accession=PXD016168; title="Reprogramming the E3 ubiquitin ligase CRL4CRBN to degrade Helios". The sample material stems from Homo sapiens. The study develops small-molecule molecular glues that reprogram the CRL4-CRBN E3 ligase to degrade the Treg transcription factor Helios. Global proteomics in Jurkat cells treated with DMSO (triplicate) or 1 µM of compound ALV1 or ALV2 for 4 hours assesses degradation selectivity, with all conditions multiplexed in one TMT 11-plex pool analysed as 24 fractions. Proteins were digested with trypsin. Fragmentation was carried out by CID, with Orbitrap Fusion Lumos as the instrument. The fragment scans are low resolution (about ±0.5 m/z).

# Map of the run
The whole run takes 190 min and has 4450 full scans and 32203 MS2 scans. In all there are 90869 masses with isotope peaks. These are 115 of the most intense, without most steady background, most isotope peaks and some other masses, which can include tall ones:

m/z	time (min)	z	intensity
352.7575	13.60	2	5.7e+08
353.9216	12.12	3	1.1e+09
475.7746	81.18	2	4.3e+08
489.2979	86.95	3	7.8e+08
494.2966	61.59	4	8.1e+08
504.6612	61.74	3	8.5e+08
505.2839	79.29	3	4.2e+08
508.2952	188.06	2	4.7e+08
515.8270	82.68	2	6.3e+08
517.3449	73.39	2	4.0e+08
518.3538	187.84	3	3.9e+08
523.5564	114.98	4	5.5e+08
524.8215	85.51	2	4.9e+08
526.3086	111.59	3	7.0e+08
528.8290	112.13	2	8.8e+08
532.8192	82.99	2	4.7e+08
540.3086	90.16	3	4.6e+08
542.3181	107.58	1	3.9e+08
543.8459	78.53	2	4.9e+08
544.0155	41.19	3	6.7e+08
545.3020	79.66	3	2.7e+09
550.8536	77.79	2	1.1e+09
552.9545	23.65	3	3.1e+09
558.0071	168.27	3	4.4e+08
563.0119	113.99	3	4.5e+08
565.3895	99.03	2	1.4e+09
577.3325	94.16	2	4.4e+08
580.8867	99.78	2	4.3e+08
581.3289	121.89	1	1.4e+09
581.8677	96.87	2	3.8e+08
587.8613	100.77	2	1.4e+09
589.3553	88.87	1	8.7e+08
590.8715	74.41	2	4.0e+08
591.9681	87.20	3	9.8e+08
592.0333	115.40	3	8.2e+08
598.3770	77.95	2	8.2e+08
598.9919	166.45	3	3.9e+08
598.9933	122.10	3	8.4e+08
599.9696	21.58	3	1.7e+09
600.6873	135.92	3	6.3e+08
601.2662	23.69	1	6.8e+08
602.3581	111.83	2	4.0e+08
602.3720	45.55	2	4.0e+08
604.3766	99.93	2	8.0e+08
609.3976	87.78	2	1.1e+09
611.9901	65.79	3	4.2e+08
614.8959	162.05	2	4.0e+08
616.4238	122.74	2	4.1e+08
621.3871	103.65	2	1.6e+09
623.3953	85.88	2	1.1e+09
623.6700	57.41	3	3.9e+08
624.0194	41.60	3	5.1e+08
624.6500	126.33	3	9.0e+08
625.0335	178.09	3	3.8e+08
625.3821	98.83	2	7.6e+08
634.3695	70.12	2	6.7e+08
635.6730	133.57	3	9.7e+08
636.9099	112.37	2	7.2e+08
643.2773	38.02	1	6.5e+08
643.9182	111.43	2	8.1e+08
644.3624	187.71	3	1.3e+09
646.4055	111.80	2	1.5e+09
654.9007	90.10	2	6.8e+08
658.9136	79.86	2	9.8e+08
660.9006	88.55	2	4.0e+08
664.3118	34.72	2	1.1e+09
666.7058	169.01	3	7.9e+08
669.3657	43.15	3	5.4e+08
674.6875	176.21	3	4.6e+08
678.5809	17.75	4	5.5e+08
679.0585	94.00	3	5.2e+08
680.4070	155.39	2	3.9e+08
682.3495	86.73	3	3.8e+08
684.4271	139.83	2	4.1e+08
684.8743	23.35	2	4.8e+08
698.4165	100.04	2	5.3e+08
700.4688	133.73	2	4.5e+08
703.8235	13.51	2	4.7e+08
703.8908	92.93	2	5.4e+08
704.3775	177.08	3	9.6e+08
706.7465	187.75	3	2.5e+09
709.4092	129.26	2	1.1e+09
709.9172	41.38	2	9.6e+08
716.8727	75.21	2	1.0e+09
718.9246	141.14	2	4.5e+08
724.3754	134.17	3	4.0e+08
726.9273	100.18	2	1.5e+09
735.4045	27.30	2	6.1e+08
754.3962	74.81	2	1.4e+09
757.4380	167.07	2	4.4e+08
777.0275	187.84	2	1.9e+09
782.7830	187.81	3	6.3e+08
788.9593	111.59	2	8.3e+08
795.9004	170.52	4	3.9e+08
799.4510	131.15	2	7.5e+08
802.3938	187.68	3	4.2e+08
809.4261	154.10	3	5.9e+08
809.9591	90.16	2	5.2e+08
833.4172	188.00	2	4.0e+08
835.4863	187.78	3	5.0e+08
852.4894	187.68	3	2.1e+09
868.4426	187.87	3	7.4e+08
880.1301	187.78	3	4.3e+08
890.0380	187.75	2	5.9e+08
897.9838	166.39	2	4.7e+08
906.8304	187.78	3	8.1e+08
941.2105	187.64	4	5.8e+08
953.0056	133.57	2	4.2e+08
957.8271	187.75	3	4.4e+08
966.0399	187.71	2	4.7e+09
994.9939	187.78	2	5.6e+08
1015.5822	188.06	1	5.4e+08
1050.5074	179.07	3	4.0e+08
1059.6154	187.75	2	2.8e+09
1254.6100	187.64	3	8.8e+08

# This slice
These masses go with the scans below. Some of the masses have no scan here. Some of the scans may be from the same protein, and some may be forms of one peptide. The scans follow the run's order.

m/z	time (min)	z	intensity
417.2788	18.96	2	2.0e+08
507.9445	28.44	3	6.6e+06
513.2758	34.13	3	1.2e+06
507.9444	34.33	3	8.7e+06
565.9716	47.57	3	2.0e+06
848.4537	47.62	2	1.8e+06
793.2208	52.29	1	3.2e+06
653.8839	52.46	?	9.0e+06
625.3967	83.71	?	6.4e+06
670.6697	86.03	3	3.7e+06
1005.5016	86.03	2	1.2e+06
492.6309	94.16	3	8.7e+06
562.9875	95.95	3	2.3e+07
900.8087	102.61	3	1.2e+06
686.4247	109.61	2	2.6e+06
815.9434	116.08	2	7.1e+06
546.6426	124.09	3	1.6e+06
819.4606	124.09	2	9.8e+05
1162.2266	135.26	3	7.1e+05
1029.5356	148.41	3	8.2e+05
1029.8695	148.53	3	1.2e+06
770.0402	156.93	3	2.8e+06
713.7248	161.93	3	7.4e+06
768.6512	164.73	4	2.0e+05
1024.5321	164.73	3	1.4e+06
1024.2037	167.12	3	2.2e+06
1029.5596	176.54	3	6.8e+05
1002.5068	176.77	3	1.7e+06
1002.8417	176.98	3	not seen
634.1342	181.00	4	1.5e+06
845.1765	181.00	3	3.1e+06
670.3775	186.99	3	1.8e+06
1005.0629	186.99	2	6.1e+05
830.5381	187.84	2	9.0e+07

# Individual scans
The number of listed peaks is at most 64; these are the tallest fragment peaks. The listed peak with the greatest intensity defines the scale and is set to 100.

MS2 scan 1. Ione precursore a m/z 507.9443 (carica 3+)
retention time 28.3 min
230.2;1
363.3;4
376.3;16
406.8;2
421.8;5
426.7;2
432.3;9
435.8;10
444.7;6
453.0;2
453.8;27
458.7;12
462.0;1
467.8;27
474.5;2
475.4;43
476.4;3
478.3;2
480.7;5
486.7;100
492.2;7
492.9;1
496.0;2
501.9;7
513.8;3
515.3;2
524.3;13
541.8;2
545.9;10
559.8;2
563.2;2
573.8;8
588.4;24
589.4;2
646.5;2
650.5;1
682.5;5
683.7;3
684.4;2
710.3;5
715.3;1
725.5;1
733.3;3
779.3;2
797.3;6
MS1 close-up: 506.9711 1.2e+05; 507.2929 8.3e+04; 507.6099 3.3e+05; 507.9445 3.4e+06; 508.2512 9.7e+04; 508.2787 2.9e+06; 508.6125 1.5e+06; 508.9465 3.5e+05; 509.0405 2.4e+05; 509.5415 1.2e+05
Identified fragments: 363.3: y4^2+ | 376.3: y1 | 406.8: y5^2+ | 432.3: b2 | 458.7: b6-H2O^2+ | 467.8: b6^2+ | 475.4: y2 | 476.4: y2 isotope | 524.3: b7^2+ | 545.9: y7^2+ | 563.2: b3 | 573.8: b8^2+ | 588.4: y3 | 589.4: y3 isotope | 710.3: b4 | 725.5: y4 | 797.3: b5
First choice: [TMT6plex]-SDMM[Oxidation]SHLVK[TMT6plex] (very likely, 95%) / [TMT6plex]-SDM[Oxidation]MSHLVK[TMT6plex] (long shot, 5%)

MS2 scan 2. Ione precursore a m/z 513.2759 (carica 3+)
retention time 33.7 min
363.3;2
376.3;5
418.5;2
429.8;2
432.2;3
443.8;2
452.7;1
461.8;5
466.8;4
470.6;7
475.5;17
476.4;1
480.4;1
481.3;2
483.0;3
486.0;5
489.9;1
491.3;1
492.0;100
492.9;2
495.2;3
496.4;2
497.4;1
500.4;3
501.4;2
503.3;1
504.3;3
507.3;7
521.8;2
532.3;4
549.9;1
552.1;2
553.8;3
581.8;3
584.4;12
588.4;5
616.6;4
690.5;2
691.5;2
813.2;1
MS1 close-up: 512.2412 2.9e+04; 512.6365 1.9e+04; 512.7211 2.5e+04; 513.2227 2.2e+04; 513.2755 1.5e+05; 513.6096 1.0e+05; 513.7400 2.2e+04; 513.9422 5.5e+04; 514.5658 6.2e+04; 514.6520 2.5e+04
Compared with scan 1, this peptide measures about 15.99 Da heavier. Shared peaks include scan 1's b2, y1, y2 and y3. Moved by the same mass, divided by the ion's charge: that scan's b7^2+ to 532.3, b8^2+ to 581.8, y7^2+ to 553.8.
Identified fragments: 376.3: y1 | 432.2: b2 | 475.5: y2 | 476.4: y2 isotope | 532.3: b7^2+ | 553.8: y7^2+ | 581.8: b8^2+ | 588.4: y3
First choice: [TMT6plex]-SDM[Oxidation]M[Oxidation]SHLVK[TMT6plex] (near certain, 99%)

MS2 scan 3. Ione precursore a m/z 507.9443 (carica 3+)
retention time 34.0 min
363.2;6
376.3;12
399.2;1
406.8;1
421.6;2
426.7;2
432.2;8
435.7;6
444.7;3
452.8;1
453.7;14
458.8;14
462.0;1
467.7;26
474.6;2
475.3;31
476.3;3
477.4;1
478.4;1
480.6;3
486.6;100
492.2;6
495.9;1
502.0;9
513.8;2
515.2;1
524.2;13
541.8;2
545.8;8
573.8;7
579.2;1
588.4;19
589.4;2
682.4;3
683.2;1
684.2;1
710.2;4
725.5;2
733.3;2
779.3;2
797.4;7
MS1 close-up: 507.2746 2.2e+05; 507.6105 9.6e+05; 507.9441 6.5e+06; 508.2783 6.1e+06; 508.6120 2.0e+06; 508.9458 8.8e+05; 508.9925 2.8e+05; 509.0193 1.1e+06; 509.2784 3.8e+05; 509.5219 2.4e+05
Same precursor as scan 1, but 6 min later. A modification may sit on another residue here, which would move the fragments between the two sites. Recurring here: that scan's b7^2+, b8^2+, y1, y2, y3, y4, y4^2+ and y7^2+.
Identified fragments: 363.2: y4^2+ | 376.3: y1 | 432.2: b2 | 458.8: b6-H2O^2+ | 467.7: b6^2+ | 475.3: y2 | 476.3: y2 isotope | 502.0: prec-H2O^3+ | 524.2: b7^2+ | 545.8: y7^2+ | 573.8: b8^2+ | 588.4: y3 | 589.4: y3 isotope | 710.2: b4 | 725.5: y4 | 797.4: b5
First choice: [TMT6plex]-SDM[Oxidation]MSHLVK[TMT6plex] (very likely, 85%) / [TMT6plex]-SDMM[Oxidation]SHLVK[TMT6plex] (long shot, 15%)

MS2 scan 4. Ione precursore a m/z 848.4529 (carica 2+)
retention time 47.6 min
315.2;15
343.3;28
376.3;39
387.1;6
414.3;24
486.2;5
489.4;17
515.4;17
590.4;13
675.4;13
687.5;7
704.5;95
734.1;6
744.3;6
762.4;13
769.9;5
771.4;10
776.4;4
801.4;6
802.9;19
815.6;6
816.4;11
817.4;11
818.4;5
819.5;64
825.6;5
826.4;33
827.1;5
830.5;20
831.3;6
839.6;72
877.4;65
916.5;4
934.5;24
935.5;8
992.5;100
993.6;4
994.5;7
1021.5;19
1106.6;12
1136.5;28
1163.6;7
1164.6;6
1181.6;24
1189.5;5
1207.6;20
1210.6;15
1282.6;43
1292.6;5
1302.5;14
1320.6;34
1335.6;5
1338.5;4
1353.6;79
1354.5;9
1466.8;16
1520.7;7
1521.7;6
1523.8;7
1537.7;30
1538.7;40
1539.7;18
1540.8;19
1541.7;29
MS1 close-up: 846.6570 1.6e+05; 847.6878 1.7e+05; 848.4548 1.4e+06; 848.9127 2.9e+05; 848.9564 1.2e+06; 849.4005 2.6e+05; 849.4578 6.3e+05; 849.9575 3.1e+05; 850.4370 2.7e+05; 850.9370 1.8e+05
Identified fragments: 315.2: a1 | 343.3: b1 | 376.3: y1 | 414.3: b2 | 489.4: y2 | 515.4: b3 | 590.4: y3 | 675.4: b4 | 687.5: y4-NH3 | 704.5: y4 | 744.3: b5-H2O | 762.4: b5 | 801.4: y5-H2O | 819.5: y5 | 839.6: prec-H2O^2+ | 877.4: b6 | 916.5: y6-H2O | 934.5: y6 | 935.5: y6 isotope | 992.5: b7 | 993.6: b7 isotope | 1021.5: y7 | 1106.6: b8 | 1163.6: y8-H2O | 1181.6: y8 | 1189.5: b9-H2O | 1207.6: b9 | 1282.6: y9 | 1292.6: a10 | 1302.5: b10-H2O | 1320.6: b10 | 1335.6: y10-H2O | 1353.6: y10 | 1354.5: y10 isotope
First choice: [TMT6plex]-IATC[Carbamidomethyl]SDDNTLK[TMT6plex] (near certain, 99%)

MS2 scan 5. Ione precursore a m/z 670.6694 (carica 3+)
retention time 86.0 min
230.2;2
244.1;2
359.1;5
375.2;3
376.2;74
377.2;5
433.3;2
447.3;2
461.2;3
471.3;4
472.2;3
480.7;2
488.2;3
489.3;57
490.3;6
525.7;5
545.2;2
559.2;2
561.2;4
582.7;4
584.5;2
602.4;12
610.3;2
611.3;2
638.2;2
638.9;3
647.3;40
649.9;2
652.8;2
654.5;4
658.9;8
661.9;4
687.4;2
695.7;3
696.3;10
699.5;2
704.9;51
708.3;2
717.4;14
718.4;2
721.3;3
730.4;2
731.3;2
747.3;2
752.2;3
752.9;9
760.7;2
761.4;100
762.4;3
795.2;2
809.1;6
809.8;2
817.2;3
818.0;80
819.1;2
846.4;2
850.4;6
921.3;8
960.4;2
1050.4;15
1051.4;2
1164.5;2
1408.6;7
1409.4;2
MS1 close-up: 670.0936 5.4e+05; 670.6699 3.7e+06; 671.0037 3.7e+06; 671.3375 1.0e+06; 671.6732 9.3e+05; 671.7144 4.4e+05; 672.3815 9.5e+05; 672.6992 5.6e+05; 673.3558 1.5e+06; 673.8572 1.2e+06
Identified fragments: 376.2: y1 | 377.2: y1 isotope | 461.2: b6^2+ | 471.3: y2-H2O | 489.3: y2 | 490.3: y2 isotope | 525.7: b7^2+ | 561.2: b3 | 582.7: b8^2+ | 602.4: y3 | 638.2: b9-H2O^2+ | 647.3: b9^2+ | 696.3: b10-H2O^2+ or b10-NH3^2+ | 699.5: y4-H2O | 704.9: b10^2+ | 717.4: y4 | 718.4: y4 isotope | 721.3: b4 | 752.2: b11-H2O^2+ | 761.4: b11^2+ | 818.0: b12^2+ | 846.4: y5 | 850.4: b5 | 921.3: b6 | 1050.4: b7 | 1051.4: b7 isotope | 1164.5: b8 | 1408.6: b10 | 1409.4: b10 isotope
First choice: [TMT6plex]-MAEC[Carbamidomethyl]EAENEDLLK[TMT6plex] (near certain, 99%)

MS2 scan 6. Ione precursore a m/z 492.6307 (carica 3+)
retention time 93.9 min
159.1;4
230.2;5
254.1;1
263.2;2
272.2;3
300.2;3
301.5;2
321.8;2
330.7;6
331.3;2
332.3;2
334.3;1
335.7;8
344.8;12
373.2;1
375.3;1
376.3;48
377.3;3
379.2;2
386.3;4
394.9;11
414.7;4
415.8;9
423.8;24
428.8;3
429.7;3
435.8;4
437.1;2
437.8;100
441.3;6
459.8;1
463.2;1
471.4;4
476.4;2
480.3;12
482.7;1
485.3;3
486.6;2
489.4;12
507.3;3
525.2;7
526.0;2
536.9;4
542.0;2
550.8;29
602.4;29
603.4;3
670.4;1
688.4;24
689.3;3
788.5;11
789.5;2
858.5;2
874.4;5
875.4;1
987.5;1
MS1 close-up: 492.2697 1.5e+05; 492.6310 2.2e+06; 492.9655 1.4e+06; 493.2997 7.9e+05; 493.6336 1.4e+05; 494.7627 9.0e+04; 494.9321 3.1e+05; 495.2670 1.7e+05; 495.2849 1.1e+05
Identified fragments: 159.1: immonium W | 335.7: b4-H2O^2+ | 344.8: b4^2+ | 376.3: y1 | 377.3: y1 isotope | 394.9: y4^2+ | 428.8: b5-H2O^2+ | 437.8: b5^2+ | 471.4: y2-H2O | 485.3: b6-H2O^2+ | 489.4: y2 | 507.3: b3-H2O | 525.2: b3 | 526.0: b3 isotope | 550.8: b7^2+ | 602.4: y3 | 603.4: y3 isotope | 688.4: b4 | 689.3: b4 isotope | 788.5: y4 | 789.5: y4 isotope | 874.4: b5 | 875.4: b5 isotope | 987.5: b6
First choice: [TMT6plex]-AHSYWLLK[TMT6plex] (near certain, 99%)

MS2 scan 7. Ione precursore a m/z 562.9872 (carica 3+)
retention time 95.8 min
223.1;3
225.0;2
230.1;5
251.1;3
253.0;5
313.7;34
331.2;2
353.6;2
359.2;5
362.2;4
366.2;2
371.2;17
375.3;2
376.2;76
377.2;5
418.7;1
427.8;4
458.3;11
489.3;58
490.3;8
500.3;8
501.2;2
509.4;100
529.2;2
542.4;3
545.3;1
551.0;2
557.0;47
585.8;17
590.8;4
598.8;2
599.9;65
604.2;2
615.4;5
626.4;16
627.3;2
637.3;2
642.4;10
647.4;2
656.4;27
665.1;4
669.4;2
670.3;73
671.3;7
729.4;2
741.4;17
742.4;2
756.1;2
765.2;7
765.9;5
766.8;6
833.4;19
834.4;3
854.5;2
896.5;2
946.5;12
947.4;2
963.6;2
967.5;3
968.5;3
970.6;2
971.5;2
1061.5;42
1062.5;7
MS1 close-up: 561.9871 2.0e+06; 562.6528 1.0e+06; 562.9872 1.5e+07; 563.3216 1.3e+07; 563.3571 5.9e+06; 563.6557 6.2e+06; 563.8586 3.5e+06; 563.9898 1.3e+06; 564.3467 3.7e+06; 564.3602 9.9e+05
Identified fragments: 313.7: y3^2+ | 371.2: y4^2+ | 376.2: y1 | 377.2: y1 isotope | 427.8: y5^2+ | 458.3: b2 | 489.3: y2 | 490.3: y2 isotope | 500.3: y6-H2O^2+ | 509.4: y6^2+ | 557.0: prec-H2O^3+ | 590.8: b8-H2O^2+ | 599.9: b8^2+ | 615.4: y8^2+ | 626.4: y3 | 627.3: y3 isotope | 642.4: a4 | 647.4: b9-H2O^2+ | 665.1: y9^2+ | 670.3: b4 | 671.3: b4 isotope | 741.4: y4 | 742.4: y4 isotope | 833.4: b5 | 834.4: b5 isotope | 854.5: y5 | 946.5: b6 | 947.4: b6 isotope | 1061.5: b7 | 1062.5: b7 isotope
First choice: [TMT6plex]-EVPDYLDHIK[TMT6plex] (near certain, 99%)

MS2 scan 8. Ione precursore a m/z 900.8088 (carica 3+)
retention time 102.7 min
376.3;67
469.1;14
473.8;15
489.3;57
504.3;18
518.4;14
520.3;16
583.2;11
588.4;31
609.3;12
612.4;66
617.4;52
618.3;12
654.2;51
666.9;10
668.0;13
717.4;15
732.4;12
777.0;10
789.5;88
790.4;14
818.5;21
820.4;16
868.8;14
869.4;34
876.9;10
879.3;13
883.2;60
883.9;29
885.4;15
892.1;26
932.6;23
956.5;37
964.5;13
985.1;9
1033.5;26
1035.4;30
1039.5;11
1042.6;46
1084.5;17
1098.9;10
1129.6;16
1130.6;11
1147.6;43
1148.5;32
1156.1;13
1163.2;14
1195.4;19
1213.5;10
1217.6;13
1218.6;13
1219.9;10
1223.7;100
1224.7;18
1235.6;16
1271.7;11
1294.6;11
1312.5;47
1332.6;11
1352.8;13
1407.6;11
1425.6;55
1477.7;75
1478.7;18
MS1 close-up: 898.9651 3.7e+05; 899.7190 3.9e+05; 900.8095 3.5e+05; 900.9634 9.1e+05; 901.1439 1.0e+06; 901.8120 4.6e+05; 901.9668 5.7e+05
Identified fragments: 376.3: y1 | 489.3: y11^3+ | 504.3: y2 | 518.4: y12^3+ or b9^2+ | 520.3: y7^2+ | 609.3: b11-H2O^2+ | 612.4: y9^2+ | 617.4: y3 | 732.4: y4 | 777.0: y12^2+ | 789.5: y5 | 790.4: y5 isotope | 820.4: b6 | 869.4: y14^2+ | 956.5: b17^2+ | 964.5: b8 | 985.1: b18^2+ | 1033.5: b19-H2O^2+ | 1035.4: b9 | 1039.5: y7 | 1042.6: b19^2+ | 1098.9: b20^2+ | 1163.2: b21^2+ | 1217.6: b11-H2O | 1223.7: y9 | 1224.7: y9 isotope | 1235.6: b11 | 1352.8: y10 | 1477.7: b13 | 1478.7: b13 isotope
First choice: [TMT6plex]-SGTTS[Formyl]ESGALSLEPSHIGDLQK[TMT6plex] (long shot, 30%) / [TMT6plex]-S[Formyl]GTTSESGALSLEPSHIGDLQK[TMT6plex] (long shot, 30%) / [TMT6plex]-SGT[Formyl]TSESGALSLEPSHIGDLQK[TMT6plex] (long shot, 15%) / [TMT6plex]-SGTT[Formyl]SESGALSLEPSHIGDLQK[TMT6plex] (long shot, 15%) / other (long shot, 10%)

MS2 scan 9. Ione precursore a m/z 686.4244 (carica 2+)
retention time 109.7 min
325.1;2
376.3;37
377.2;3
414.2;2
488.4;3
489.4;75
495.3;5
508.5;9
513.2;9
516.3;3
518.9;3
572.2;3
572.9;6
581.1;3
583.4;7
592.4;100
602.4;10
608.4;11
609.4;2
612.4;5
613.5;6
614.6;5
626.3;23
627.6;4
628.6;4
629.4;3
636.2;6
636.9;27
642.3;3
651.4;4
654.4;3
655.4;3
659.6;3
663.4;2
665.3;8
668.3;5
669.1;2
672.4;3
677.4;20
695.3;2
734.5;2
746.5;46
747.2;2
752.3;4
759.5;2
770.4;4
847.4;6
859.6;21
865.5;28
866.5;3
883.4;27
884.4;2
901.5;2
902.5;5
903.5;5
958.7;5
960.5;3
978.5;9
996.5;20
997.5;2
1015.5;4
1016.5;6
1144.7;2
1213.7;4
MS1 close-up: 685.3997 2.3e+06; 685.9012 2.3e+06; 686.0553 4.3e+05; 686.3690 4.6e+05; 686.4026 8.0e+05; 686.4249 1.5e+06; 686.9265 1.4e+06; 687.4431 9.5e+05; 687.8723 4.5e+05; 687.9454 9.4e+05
Identified fragments: 376.3: y1 | 377.2: y1 isotope | 414.2: b4 | 489.4: y2 | 495.3: b5-H2O | 513.2: b5 | 592.4: y9^2+ | 602.4: y3 | 608.4: b6-H2O | 626.3: b6 | 665.3: b7-H2O | 677.4: prec-H2O^2+ | 746.5: y5 | 752.3: b8-H2O | 770.4: b8 | 859.6: y6 | 865.5: b9-H2O | 883.4: b9 | 884.4: b9 isotope | 958.7: y7 | 978.5: b10-H2O | 996.5: b10 | 997.5: b10 isotope
First choice: TSPQVLGSILK[TMT6plex] (near certain, 99%)

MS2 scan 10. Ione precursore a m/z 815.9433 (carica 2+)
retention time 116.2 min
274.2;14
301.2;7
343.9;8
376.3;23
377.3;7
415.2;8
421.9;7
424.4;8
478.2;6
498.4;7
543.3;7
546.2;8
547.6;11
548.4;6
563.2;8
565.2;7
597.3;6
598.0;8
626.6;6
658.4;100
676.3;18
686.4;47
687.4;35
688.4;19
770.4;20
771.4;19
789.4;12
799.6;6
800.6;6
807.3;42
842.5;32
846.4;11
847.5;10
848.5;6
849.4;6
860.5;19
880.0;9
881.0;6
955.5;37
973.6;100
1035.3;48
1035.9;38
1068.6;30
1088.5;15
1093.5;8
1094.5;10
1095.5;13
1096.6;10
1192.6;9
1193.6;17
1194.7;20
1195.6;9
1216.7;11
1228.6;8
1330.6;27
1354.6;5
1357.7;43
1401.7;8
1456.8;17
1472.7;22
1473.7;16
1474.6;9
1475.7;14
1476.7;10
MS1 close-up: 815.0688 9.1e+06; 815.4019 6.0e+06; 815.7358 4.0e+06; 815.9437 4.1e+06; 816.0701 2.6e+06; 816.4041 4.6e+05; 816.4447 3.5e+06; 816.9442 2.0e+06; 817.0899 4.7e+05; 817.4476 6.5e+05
Identified fragments: 274.2: y2 | 301.2: b1 | 415.2: b2 | 543.3: b3 | 546.2: y4-NH3 | 563.2: y4 | 658.4: b4 | 676.3: y5 | 789.4: y6 | 807.3: prec-H2O^2+ | 842.5: b6 | 860.5: y7 | 955.5: b7 | 973.6: y8 | 1068.6: b8 | 1088.5: y9 | 1216.7: y10 | 1228.6: b9 | 1330.6: y11 | 1357.7: b10 | 1456.8: b11
First choice: [TMT6plex]-ANQDLALLC[Carbamidomethyl]EVR (near certain, 99%)

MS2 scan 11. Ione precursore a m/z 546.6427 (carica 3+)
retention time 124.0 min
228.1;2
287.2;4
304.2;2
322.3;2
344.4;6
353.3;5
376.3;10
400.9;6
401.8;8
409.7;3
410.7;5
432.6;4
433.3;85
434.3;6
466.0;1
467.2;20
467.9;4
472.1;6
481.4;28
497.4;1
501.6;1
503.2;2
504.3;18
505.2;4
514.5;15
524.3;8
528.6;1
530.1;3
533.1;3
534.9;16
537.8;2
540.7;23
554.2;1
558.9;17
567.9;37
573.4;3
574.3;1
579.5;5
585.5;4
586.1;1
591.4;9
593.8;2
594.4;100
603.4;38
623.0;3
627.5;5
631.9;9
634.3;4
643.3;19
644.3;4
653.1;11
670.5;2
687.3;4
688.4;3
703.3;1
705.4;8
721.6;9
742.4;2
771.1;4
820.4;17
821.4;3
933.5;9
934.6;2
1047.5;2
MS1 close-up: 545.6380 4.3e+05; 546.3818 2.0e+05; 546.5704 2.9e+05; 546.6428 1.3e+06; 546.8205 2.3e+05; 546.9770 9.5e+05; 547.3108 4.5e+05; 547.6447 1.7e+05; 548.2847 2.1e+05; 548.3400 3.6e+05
Identified fragments: 353.3: y5^2+ | 376.3: y1 | 401.8: b5-H2O^2+ | 409.7: y6^2+ | 410.7: b5^2+ | 433.3: y2 | 434.3: y2 isotope | 467.2: b6^2+ | 504.3: y3 | 505.2: y3 isotope | 524.3: b7^2+ | 540.7: prec-H2O^3+ | 558.9: b8-H2O^2+ | 567.9: b8^2+ | 573.4: y4-H2O | 574.3: y4-H2O isotope | 591.4: y4 | 594.4: b9-H2O^2+ | 603.4: b9^2+ | 623.0: b10-H2O^2+ | 631.9: b10^2+ | 634.3: b3 | 705.4: y5 | 820.4: b5 | 821.4: b5 isotope | 933.5: b6 | 934.6: b6 isotope | 1047.5: b7
First choice: [TMT6plex]-C[Carbamidomethyl]LMSVINSAGK[TMT6plex] (near certain, 99%)

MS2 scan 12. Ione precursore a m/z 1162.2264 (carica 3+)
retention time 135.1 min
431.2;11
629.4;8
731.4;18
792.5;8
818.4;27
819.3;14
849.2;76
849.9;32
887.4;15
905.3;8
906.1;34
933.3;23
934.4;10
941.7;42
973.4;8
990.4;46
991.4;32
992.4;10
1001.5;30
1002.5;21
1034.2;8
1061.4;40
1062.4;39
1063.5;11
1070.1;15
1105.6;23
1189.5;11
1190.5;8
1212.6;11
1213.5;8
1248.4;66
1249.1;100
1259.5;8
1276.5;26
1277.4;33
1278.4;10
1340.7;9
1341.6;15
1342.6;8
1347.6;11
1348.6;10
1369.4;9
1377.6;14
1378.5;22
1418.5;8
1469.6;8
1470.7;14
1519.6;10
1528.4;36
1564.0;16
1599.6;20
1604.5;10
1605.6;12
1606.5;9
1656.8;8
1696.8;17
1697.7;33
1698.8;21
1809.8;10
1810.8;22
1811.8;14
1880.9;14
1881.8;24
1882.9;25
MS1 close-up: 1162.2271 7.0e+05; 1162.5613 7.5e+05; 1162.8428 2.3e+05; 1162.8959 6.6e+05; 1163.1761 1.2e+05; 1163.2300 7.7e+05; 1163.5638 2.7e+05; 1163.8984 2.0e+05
Identified fragments: 431.2: y4 | 629.4: b4 | 731.4: y7 | 792.5: b12^2+ | 818.4: y8 | 819.3: y8 isotope | 849.2: b13^2+ | 887.4: b6 | 905.3: b14^2+ | 933.3: y9 | 934.4: y9 isotope | 990.4: y10 | 991.4: y10 isotope | 1001.5: b7 | 1002.5: b7 isotope | 1034.2: b17^2+ | 1061.4: y11 | 1105.6: b19^2+ | 1189.5: y12 | 1190.5: y12 isotope | 1212.6: b21^2+ | 1248.4: b22^2+ | 1259.5: y13-NH3 | 1276.5: y13 | 1340.7: b10 | 1347.6: y14 | 1348.6: y14 isotope | 1377.6: b25^2+ | 1418.5: y15 | 1469.6: b11 | 1599.6: y31^2+ | 1604.5: y17 | 1696.8: b13 | 1809.8: b14 | 1880.9: b15
First choice: [TMT6plex]-GTQIEENPLEENILAGEAASQAGDSGNEAANR (near certain, 99%)

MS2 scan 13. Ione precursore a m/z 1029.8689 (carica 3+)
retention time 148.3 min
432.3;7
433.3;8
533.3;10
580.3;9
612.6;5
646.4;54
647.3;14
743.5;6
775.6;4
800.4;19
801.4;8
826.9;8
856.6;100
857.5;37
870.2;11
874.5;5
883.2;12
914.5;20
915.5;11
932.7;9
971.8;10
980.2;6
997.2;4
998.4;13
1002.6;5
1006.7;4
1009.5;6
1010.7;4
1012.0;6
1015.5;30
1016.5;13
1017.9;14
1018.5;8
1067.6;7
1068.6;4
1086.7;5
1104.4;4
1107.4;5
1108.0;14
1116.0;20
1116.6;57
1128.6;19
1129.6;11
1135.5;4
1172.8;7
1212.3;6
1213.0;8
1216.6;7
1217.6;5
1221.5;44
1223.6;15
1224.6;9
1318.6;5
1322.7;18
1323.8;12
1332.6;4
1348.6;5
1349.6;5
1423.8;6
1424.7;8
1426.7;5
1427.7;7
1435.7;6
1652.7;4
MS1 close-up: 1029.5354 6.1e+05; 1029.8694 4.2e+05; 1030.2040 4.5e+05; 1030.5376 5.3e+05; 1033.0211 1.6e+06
Identified fragments: 432.3: b2 | 433.3: y2 | 533.3: b3 | 580.3: y3 | 646.4: b4 | 647.3: b4 isotope | 775.6: y12^2+ | 800.4: y5 | 801.4: y5 isotope | 826.9: b14^2+ | 856.6: b6 | 857.5: b6 isotope | 870.2: b15^2+ | 883.2: y14^2+ | 914.5: y6 | 915.5: y6 isotope | 932.7: y15^2+ | 980.2: b17^2+ | 998.4: y7-NH3 | 1015.5: y7 | 1016.5: y7 isotope | 1116.0: y19^2+ | 1128.6: y8 | 1129.6: y8 isotope | 1221.5: y21^2+ | 1223.6: b10 | 1224.6: b10 isotope | 1322.7: b11 | 1323.8: b11 isotope | 1348.6: y10 | 1349.6: y10 isotope | 1423.8: b12 | 1435.7: y11
First choice: [TMT6plex]-SDTIPIPNGVVTNNSGYITNGYM[Oxidation]GK[TMT6plex] as its M+1 isotope (very likely, 95%)

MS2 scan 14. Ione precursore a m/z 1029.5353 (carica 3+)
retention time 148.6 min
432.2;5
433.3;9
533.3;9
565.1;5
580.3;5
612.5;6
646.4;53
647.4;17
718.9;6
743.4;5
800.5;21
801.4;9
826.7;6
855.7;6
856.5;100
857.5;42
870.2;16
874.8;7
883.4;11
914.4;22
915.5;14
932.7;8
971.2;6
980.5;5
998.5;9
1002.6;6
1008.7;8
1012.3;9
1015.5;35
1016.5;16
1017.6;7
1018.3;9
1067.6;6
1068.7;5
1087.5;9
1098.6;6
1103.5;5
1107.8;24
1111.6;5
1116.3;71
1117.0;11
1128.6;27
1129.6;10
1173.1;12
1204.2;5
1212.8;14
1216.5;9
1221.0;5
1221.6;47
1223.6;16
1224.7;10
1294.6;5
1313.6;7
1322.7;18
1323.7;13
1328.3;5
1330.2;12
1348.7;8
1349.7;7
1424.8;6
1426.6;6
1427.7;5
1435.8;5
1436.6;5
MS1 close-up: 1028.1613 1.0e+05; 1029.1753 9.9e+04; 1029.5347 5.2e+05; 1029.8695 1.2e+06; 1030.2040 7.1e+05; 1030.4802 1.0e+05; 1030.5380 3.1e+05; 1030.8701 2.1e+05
Identified fragments: 432.2: b2 | 433.3: y2 | 533.3: b3 | 580.3: y3 | 646.4: b4 | 647.4: b4 isotope | 800.5: y5 | 801.4: y5 isotope | 826.7: b14^2+ | 856.5: b6 | 857.5: b6 isotope | 870.2: b15^2+ | 883.4: y14^2+ | 914.4: y6 | 915.5: y6 isotope | 932.7: y15^2+ | 998.5: y7-NH3 | 1015.5: y7 | 1016.5: y7 isotope | 1087.5: b19^2+ | 1111.6: y8-NH3 | 1116.3: y19^2+ | 1128.6: y8 | 1129.6: y8 isotope | 1173.1: y20^2+ or b21^2+ | 1223.6: b10 | 1224.7: b10 isotope | 1322.7: b11 | 1323.7: b11 isotope | 1328.3: y23^2+ | 1348.7: y10 | 1349.7: y10 isotope | 1435.8: y11 | 1436.6: y11 isotope
First choice: [TMT6plex]-SDTIPIPNGVVTNNSGYITNGYM[Oxidation]GK[TMT6plex] (near certain, 99%)

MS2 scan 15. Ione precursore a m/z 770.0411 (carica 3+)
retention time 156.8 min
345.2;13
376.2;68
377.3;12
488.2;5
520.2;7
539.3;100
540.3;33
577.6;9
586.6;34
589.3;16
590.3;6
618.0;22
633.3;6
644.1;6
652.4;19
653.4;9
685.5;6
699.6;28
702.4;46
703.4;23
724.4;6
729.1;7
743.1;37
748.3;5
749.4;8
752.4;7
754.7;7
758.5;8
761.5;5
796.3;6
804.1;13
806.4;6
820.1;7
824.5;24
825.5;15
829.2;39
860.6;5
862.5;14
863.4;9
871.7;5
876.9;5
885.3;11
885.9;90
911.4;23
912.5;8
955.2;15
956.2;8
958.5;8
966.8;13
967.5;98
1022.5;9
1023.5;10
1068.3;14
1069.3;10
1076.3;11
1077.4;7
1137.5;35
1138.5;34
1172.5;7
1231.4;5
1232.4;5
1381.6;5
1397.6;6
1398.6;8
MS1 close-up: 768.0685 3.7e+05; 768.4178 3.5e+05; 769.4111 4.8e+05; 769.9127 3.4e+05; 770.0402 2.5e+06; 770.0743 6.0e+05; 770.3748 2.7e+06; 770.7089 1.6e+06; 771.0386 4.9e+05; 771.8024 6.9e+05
Identified fragments: 345.2: b1 | 376.2: y1 | 377.3: y1 isotope | 539.3: y2 | 540.3: y2 isotope | 586.6: y8^2+ | 589.3: b3 | 590.3: b3 isotope | 618.0: b8^2+ | 644.1: y9^2+ | 652.4: y3 | 653.4: y3 isotope | 699.6: b9^2+ | 702.4: b4 | 703.4: b4 isotope | 743.1: b10^2+ | 749.4: y4-H2O | 804.1: y11^2+ | 806.4: y5-H2O | 824.5: y5 | 825.5: y5 isotope | 829.2: b12^2+ | 860.6: y12^2+ | 862.5: b5 | 863.4: b5 isotope | 885.3: b13^2+ | 911.4: y6 | 912.5: y6 isotope | 966.8: b14^2+ | 1022.5: b6 | 1137.5: b7 | 1397.6: b9
First choice: [TMT6plex]-DPFLC[Carbamidomethyl]C[Carbamidomethyl]DPYSGDLYK[TMT6plex] (near certain, 99%)

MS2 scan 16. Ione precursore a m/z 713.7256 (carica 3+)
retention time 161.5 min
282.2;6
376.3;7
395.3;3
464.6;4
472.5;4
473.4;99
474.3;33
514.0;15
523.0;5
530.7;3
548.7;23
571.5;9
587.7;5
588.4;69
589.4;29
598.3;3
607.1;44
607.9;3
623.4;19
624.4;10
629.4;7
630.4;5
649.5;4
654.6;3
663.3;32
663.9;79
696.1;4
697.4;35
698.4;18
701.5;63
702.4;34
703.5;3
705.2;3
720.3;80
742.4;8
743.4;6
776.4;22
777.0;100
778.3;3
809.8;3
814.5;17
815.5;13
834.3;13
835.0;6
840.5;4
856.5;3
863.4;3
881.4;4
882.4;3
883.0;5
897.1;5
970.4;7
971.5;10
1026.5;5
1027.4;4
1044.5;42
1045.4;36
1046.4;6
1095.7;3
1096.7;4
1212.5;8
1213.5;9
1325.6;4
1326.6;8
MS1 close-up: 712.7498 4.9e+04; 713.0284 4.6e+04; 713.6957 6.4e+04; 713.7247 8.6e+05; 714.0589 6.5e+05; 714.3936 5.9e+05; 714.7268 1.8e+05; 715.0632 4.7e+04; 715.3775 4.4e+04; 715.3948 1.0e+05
Identified fragments: 376.3: y1 | 473.4: y2 | 474.3: y2 isotope | 514.0: b7-H2O^2+ | 548.7: y8^2+ | 571.5: b8^2+ | 588.4: y3 | 589.4: y3 isotope | 607.1: b9^2+ | 663.3: b10^2+ | 697.4: b4 | 698.4: b4 isotope | 701.5: y4 | 702.4: y4 isotope | 720.3: b11^2+ | 776.4: b5-H2O or b12^2+ | 814.5: y5 | 834.3: b13^2+ | 863.4: b6-H2O | 881.4: b6 | 1026.5: b7-H2O | 1044.5: b7 | 1095.7: y8 | 1212.5: b9 | 1325.6: b10
First choice: [TMT6plex]-C[Carbamidomethyl]SGYPSYPALIIDPK[TMT6plex] (near certain, 99%)

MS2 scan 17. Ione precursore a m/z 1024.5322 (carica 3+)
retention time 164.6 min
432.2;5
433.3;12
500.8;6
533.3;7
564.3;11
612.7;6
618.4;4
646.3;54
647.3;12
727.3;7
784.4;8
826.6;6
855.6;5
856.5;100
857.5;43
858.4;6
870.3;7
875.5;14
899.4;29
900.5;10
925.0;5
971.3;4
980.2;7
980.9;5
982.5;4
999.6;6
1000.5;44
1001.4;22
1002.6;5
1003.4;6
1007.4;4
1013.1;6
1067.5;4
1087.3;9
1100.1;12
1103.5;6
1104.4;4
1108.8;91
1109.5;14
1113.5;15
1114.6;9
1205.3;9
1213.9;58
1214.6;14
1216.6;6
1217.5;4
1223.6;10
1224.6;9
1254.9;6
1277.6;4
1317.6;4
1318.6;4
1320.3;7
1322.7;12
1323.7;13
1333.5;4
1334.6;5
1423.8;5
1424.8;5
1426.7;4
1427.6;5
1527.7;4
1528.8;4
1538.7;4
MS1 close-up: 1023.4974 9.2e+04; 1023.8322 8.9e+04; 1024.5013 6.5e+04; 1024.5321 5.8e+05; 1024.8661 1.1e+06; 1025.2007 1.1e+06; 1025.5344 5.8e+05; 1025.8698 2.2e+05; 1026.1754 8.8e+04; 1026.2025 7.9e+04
Relative to scan 14, this peptide measures about 15.01 Da lighter. The peaks in common include scan 14's b3, b4, b6, b10, b11, b14^2+, b19^2+ and y2. Shifted by that mass, divided by the ion's charge: that scan's y6 to 899.4, y7 to 1000.5, y8 to 1113.5, y10 to 1333.5, y14^2+ to 875.5.
Identified fragments: 432.2: b2 | 433.3: y2 | 500.8: y7^2+ | 533.3: b3 | 564.3: y3 | 618.4: a4 | 646.3: b4 | 647.3: b4 isotope | 727.3: y4 | 784.4: y5 | 826.6: b14^2+ | 856.5: b6 | 857.5: b6 isotope | 875.5: y14^2+ | 899.4: y6 | 900.5: y6 isotope | 925.0: y15^2+ | 980.2: b17^2+ | 982.5: y7-H2O | 1000.5: y7 | 1001.4: y7 isotope | 1067.5: b8 | 1087.3: b19^2+ | 1108.8: y19^2+ | 1113.5: y8 | 1114.6: y8 isotope | 1213.9: y21^2+ | 1223.6: b10 | 1224.6: b10 isotope | 1320.3: b23^2+ | 1322.7: b11 | 1323.7: b11 isotope | 1333.5: y10 | 1423.8: b12 | 1424.8: b12 isotope
First choice: [TMT6plex]-SDTIPIPNGVVTNNSGYITN[Deamidated]GYMGK[TMT6plex] (near certain, 99%)

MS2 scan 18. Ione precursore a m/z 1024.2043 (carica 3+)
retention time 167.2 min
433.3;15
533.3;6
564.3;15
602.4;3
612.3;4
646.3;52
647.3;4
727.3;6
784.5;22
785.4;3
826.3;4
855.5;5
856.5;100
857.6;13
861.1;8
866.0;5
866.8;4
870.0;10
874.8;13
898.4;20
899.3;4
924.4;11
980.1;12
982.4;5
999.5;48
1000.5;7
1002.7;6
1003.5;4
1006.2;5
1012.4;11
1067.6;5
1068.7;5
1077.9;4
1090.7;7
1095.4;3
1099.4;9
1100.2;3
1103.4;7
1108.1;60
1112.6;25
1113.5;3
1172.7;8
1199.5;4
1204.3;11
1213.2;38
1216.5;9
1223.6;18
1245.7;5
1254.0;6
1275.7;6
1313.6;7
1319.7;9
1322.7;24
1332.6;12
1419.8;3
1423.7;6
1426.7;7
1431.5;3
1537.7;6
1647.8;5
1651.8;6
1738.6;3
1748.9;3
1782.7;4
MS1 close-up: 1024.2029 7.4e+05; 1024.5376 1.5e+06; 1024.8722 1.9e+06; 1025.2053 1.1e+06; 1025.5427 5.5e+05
Against scan 17, this peptide measures about 0.98 Da lighter. Shared peaks include scan 17's b10, b11, b12, b17^2+, y2, y3, y4 and y5.
Identified fragments: 433.3: y2 | 533.3: b3 | 564.3: y3 | 646.3: b4 | 647.3: b4 isotope | 727.3: y4 | 784.5: y5 | 785.4: y5 isotope | 856.5: b6 | 857.6: b6 isotope | 861.1: b15-H2O^2+ | 866.0: y14-H2O^2+ | 870.0: b15^2+ | 874.8: y14^2+ | 898.4: y6 | 899.3: y6 isotope | 924.4: y15^2+ | 980.1: b17^2+ | 982.4: y7-NH3 | 999.5: y7 | 1000.5: y7 isotope | 1002.7: y17^2+ | 1067.6: b8 | 1099.4: y19-H2O^2+ or y19-NH3^2+ | 1108.1: y19^2+ | 1112.6: y8 | 1113.5: y8 isotope | 1172.7: b21^2+ | 1204.3: y21-H2O^2+ | 1213.2: y21^2+ | 1223.6: b10 | 1275.7: y9 | 1319.7: b23^2+ | 1322.7: b11 | 1332.6: y10 | 1419.8: y11 | 1423.7: b12 | 1537.7: b13 | 1647.8: y13 | 1651.8: b14 | 1748.9: y14
First choice: [TMT6plex]-SDTIPIPNGVVTNNSGYITNGYMGK[TMT6plex] (near certain, 99%)

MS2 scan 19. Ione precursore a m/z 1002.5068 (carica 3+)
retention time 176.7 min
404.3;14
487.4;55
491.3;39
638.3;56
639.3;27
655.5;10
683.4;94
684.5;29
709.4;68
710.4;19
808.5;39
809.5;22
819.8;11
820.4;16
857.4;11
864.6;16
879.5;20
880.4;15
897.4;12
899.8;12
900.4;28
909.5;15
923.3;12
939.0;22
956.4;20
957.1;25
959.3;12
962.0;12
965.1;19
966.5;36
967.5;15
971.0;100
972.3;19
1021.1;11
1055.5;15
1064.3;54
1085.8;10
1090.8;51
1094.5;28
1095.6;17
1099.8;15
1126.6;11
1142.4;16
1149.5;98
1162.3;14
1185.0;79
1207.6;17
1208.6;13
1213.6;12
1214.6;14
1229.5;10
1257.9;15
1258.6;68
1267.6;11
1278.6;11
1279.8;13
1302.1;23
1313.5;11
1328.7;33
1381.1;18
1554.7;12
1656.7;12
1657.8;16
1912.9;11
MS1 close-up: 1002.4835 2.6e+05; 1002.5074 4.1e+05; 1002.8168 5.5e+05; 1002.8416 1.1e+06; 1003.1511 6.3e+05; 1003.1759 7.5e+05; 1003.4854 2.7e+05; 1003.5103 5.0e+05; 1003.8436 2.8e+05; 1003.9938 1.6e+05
Identified fragments: 404.3: y4 | 487.4: b3 | 491.3: y5 | 638.3: y6 | 639.3: y6 isotope | 683.4: b5 | 684.5: b5 isotope | 709.4: y7 | 710.4: y7 isotope | 808.5: y8 | 809.5: y8 isotope | 864.6: b15^2+ | 879.5: y9 | 897.4: y18^2+ | 900.4: b16^2+ | 909.5: b7 | 956.4: b17^2+ | 966.5: y10 | 967.5: y10 isotope | 1064.3: b19^2+ | 1090.8: b20-H2O^2+ | 1094.5: y11 | 1095.6: y11 isotope | 1099.8: b20^2+ | 1126.6: b9 | 1149.5: b21^2+ | 1162.3: y23^2+ | 1185.0: b22^2+ | 1207.6: y12 | 1208.6: y12 isotope | 1213.6: b10 | 1258.6: b23^2+ | 1278.6: y13 | 1302.1: b24^2+ | 1381.1: b26^2+ | 1656.7: b14
First choice: [TMT6plex]-GTVPVPEGC[Carbamidomethyl]SPC[Carbamidomethyl]SVAALQSAVAFSASAR (near certain, 99%)

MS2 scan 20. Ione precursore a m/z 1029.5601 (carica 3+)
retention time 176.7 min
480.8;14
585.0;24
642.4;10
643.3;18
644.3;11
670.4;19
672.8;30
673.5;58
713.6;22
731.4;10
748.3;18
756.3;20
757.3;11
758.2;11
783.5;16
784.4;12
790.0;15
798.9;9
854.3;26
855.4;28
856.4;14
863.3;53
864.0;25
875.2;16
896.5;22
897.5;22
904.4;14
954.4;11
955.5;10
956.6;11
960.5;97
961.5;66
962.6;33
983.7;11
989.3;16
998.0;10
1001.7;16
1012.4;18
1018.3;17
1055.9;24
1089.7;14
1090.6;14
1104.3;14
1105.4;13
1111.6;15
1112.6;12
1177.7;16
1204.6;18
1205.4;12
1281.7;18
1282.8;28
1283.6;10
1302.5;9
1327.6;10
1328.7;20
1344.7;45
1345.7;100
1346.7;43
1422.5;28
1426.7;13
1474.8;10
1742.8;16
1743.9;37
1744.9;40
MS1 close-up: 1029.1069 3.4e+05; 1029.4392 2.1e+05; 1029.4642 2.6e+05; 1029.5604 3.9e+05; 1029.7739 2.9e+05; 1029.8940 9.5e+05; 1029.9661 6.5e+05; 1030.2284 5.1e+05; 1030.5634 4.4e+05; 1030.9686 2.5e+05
Identified fragments: 480.8: y7^2+ | 585.0: b9^2+ | 642.4: a4 | 670.4: b4 | 672.8: y11^2+ | 783.5: b5 | 863.3: y6 or b15-H2O^2+ | 875.2: y15^2+ | 896.5: b6 | 960.5: y7 | 961.5: y7 isotope | 983.7: b7 | 1111.6: b8 | 1281.7: b10 | 1327.6: b24^2+ or y11-NH3 | 1344.7: y11 | 1742.8: b15
First choice: [TMT6plex]-AIQQILSQGLGSSTEPASEPSTELGK[TMT6plex] (very likely, 90%)

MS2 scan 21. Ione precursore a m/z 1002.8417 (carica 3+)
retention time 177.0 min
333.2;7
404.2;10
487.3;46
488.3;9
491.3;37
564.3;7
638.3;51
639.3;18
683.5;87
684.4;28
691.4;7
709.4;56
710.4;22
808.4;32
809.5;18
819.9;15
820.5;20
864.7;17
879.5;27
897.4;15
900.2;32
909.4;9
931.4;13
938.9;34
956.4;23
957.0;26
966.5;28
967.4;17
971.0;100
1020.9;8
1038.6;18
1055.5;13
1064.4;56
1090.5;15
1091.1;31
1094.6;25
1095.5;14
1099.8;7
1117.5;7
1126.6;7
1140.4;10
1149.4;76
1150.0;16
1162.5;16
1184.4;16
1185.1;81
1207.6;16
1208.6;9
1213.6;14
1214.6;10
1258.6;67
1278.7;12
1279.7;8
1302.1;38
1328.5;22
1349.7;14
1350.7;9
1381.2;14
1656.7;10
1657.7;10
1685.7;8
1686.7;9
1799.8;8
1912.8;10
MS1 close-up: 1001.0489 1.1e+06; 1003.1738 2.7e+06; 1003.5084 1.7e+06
Relative to scan 19, this peptide measures about 1.00 Da heavier. Shared peaks include that scan's y5, y6, y7, y8, y9, y10, y18^2+ and y23^2+.
Identified fragments: 333.2: y3 | 404.2: y4 | 487.3: b3 | 488.3: b3 isotope | 491.3: y5 | 638.3: y6 | 639.3: y6 isotope | 683.5: b5 | 684.4: b5 isotope | 691.4: y7-H2O | 709.4: y7 | 710.4: y7 isotope | 808.4: y8 | 809.5: y8 isotope | 819.9: b14-H2O^2+ | 864.7: b15^2+ | 879.5: y9 | 897.4: y18^2+ | 900.2: b16^2+ | 909.4: b7 | 956.4: b17^2+ | 966.5: y10 | 967.4: y10 isotope | 1020.9: y20^2+ or b18^2+ | 1055.5: b19-H2O^2+ | 1064.4: b19^2+ | 1091.1: b20-H2O^2+ | 1095.5: y11 | 1099.8: b20^2+ | 1126.6: b9 | 1149.4: b21^2+ | 1162.5: y23^2+ | 1185.1: b22^2+ | 1208.6: y12 | 1213.6: b10 | 1214.6: b10 isotope | 1258.6: b23^2+ | 1279.7: y13 | 1302.1: b24^2+ | 1381.2: b26^2+ | 1656.7: b14 | 1657.7: b14 isotope
First choice: [TMT6plex]-GTVPVPEGC[Carbamidomethyl]SPC[Carbamidomethyl]SVAALQ[Deamidated]SAVAFSASAR (toss-up, 60%) / [TMT6plex]-GTVPVPEGC[Carbamidomethyl]SPC[Carbamidomethyl]SVAALQSAVAFSASAR as its M+1 isotope (long shot, 30%)

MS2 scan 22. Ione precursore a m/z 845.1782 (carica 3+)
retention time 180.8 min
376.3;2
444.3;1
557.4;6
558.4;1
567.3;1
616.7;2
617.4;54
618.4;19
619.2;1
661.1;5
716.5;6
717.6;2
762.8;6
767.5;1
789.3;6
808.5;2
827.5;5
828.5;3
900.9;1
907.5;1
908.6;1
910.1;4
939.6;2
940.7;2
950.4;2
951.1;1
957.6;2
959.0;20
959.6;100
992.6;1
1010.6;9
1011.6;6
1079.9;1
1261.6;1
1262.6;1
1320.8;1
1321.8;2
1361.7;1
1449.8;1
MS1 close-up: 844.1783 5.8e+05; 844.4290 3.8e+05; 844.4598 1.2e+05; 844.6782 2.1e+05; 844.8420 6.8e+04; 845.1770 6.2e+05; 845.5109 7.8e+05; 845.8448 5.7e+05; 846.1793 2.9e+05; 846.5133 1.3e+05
Identified fragments: 444.3: b2 | 557.4: b3 | 558.4: b3 isotope | 617.4: y4 | 618.4: y4 isotope | 661.1: b11^2+ | 716.5: y5 | 717.6: y5 isotope | 762.8: y12^2+ | 827.5: y6-NH3 | 828.5: y6-NH3 isotope | 959.0: b16^2+ | 1010.6: b8 | 1011.6: b8 isotope | 1320.8: b11
First choice: [TMT6plex]-TIIPLATAPNVQQIQVPGSK[TMT6plex] (near certain, 99%)

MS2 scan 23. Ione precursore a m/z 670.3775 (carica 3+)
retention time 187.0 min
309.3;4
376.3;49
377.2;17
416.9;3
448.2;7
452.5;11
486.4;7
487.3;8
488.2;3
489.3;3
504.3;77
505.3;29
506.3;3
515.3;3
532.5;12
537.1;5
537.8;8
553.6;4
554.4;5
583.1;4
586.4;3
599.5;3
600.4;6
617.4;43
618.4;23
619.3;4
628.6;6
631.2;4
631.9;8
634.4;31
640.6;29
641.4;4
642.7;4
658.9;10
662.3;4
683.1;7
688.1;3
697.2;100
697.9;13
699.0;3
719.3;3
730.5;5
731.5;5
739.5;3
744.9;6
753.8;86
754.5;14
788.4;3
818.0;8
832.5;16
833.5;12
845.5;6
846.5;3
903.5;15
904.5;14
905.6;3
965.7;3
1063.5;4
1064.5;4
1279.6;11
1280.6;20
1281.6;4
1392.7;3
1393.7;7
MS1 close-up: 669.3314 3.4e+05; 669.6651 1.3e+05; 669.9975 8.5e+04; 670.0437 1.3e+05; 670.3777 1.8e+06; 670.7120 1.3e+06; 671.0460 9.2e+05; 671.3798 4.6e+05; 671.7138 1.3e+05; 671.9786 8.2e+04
Identified fragments: 309.3: y3^2+ | 376.3: y1 | 377.2: y1 isotope | 452.5: b7^2+ | 487.3: a3 or y2-NH3 | 504.3: y2 | 505.3: y2 isotope | 515.3: b3 | 532.5: b8^2+ | 583.1: b9^2+ | 599.5: y3-H2O | 600.4: y3-NH3 | 617.4: y3 | 618.4: y3 isotope | 634.4: a4 | 640.6: b10^2+ | 662.3: b4 | 697.2: b11^2+ | 719.3: b5 | 730.5: y4 | 753.8: b12^2+ | 832.5: b6 | 845.5: y5 | 846.5: y5 isotope | 903.5: b7 | 1063.5: b8 | 1279.6: b10 | 1392.7: b11
First choice: [TMT6plex]-IGDFGLAC[Carbamidomethyl]TDILQK[TMT6plex] (near certain, 99%)

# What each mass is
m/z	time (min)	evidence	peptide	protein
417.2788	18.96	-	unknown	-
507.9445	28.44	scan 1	[TMT6plex]-SDMM[Oxidation]SHLVK[TMT6plex] (site uncertain)	MCM5
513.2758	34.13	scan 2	[TMT6plex]-SDM[Oxidation]M[Oxidation]SHLVK[TMT6plex]	MCM5
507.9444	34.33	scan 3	[TMT6plex]-SDM[Oxidation]MSHLVK[TMT6plex] (site uncertain)	MCM5
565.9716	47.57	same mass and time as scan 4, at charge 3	[TMT6plex]-IATC[Carbamidomethyl]SDDNTLK[TMT6plex]	DTL
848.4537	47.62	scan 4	[TMT6plex]-IATC[Carbamidomethyl]SDDNTLK[TMT6plex]	DTL
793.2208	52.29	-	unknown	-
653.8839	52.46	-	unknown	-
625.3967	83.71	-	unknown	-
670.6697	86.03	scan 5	[TMT6plex]-MAEC[Carbamidomethyl]EAENEDLLK[TMT6plex]	CCDC77
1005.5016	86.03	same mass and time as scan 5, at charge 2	[TMT6plex]-MAEC[Carbamidomethyl]EAENEDLLK[TMT6plex]	CCDC77
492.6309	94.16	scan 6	[TMT6plex]-AHSYWLLK[TMT6plex]	BRD1
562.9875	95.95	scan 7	[TMT6plex]-EVPDYLDHIK[TMT6plex]	BRD1 (or a close relative)
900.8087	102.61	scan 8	[TMT6plex]-SGTTS[Formyl]ESGALSLEPSHIGDLQK[TMT6plex] (site uncertain)	NUFIP2
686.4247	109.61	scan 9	TSPQVLGSILK[TMT6plex]	NUFIP2
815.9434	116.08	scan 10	[TMT6plex]-ANQDLALLC[Carbamidomethyl]EVR	CCDC77
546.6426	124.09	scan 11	[TMT6plex]-C[Carbamidomethyl]LMSVINSAGK[TMT6plex]	LIN54
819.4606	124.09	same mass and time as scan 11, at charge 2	[TMT6plex]-C[Carbamidomethyl]LMSVINSAGK[TMT6plex]	LIN54
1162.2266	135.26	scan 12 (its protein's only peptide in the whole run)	[TMT6plex]-GTQIEENPLEENILAGEAASQAGDSGNEAANR	ANKIB1 (rests on one peptide)
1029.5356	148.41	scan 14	[TMT6plex]-SDTIPIPNGVVTNNSGYITNGYM[Oxidation]GK[TMT6plex]	NUFIP2
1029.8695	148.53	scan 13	[TMT6plex]-SDTIPIPNGVVTNNSGYITNGYM[Oxidation]GK[TMT6plex] as its M+1 isotope	NUFIP2
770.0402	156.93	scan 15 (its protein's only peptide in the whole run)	[TMT6plex]-DPFLC[Carbamidomethyl]C[Carbamidomethyl]DPYSGDLYK[TMT6plex]	KBTBD6 (rests on one peptide)
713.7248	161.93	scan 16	[TMT6plex]-C[Carbamidomethyl]SGYPSYPALIIDPK[TMT6plex]	BRD1
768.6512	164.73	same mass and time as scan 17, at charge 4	[TMT6plex]-SDTIPIPNGVVTNNSGYITN[Deamidated]GYMGK[TMT6plex]	NUFIP2
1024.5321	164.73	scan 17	[TMT6plex]-SDTIPIPNGVVTNNSGYITN[Deamidated]GYMGK[TMT6plex]	NUFIP2
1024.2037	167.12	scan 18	[TMT6plex]-SDTIPIPNGVVTNNSGYITNGYMGK[TMT6plex]	NUFIP2
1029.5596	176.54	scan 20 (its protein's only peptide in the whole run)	[TMT6plex]-AIQQILSQGLGSSTEPASEPSTELGK[TMT6plex]	RNPEPL1 (rests on one peptide)
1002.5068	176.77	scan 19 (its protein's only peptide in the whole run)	[TMT6plex]-GTVPVPEGC[Carbamidomethyl]SPC[Carbamidomethyl]SVAALQSAVAFSASAR	TRIM56 (rests on one peptide)
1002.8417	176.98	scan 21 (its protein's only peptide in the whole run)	[TMT6plex]-GTVPVPEGC[Carbamidomethyl]SPC[Carbamidomethyl]SVAALQ[Deamidated]SAVAFSASAR (uncertain)	TRIM56 (rests on one peptide)
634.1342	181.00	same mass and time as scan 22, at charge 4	[TMT6plex]-TIIPLATAPNVQQIQVPGSK[TMT6plex]	LIN54
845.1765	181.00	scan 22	[TMT6plex]-TIIPLATAPNVQQIQVPGSK[TMT6plex]	LIN54
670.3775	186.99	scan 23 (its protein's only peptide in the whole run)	[TMT6plex]-IGDFGLAC[Carbamidomethyl]TDILQK[TMT6plex]	EIF2AK1 (rests on one peptide)
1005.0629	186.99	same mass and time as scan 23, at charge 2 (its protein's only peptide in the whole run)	[TMT6plex]-IGDFGLAC[Carbamidomethyl]TDILQK[TMT6plex]	EIF2AK1 (rests on one peptide)
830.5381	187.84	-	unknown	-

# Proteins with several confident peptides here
- Scans 5 and 10: 2 peptides of Coiled-coil domain-containing protein 77 (CCDC77, Q9BR77). These scans cover residues 66-78 and 447-458 of its 488 residues.
- Scans 6, 7 and 16: 3 peptides of Bromodomain-containing protein 1 (BRD1, O95696). These scans cover residues 476-483, 595-604 and 937-951 of its 1058 residues. 1 of the peptides could also come from a close relative.
- Scans 8, 9, 13, 14, 17 and 18: 3 peptides of FMR1-interacting protein NUFIP2 (NUFIP2, Q7Z417). These scans cover residues 181-205 and 571-603 of its 695 residues.
- Scans 11 and 22: 2 peptides of Protein lin-54 homolog (LIN54, Q6MZP7). These scans cover residues 338-357 and 729-739 of its 749 residues.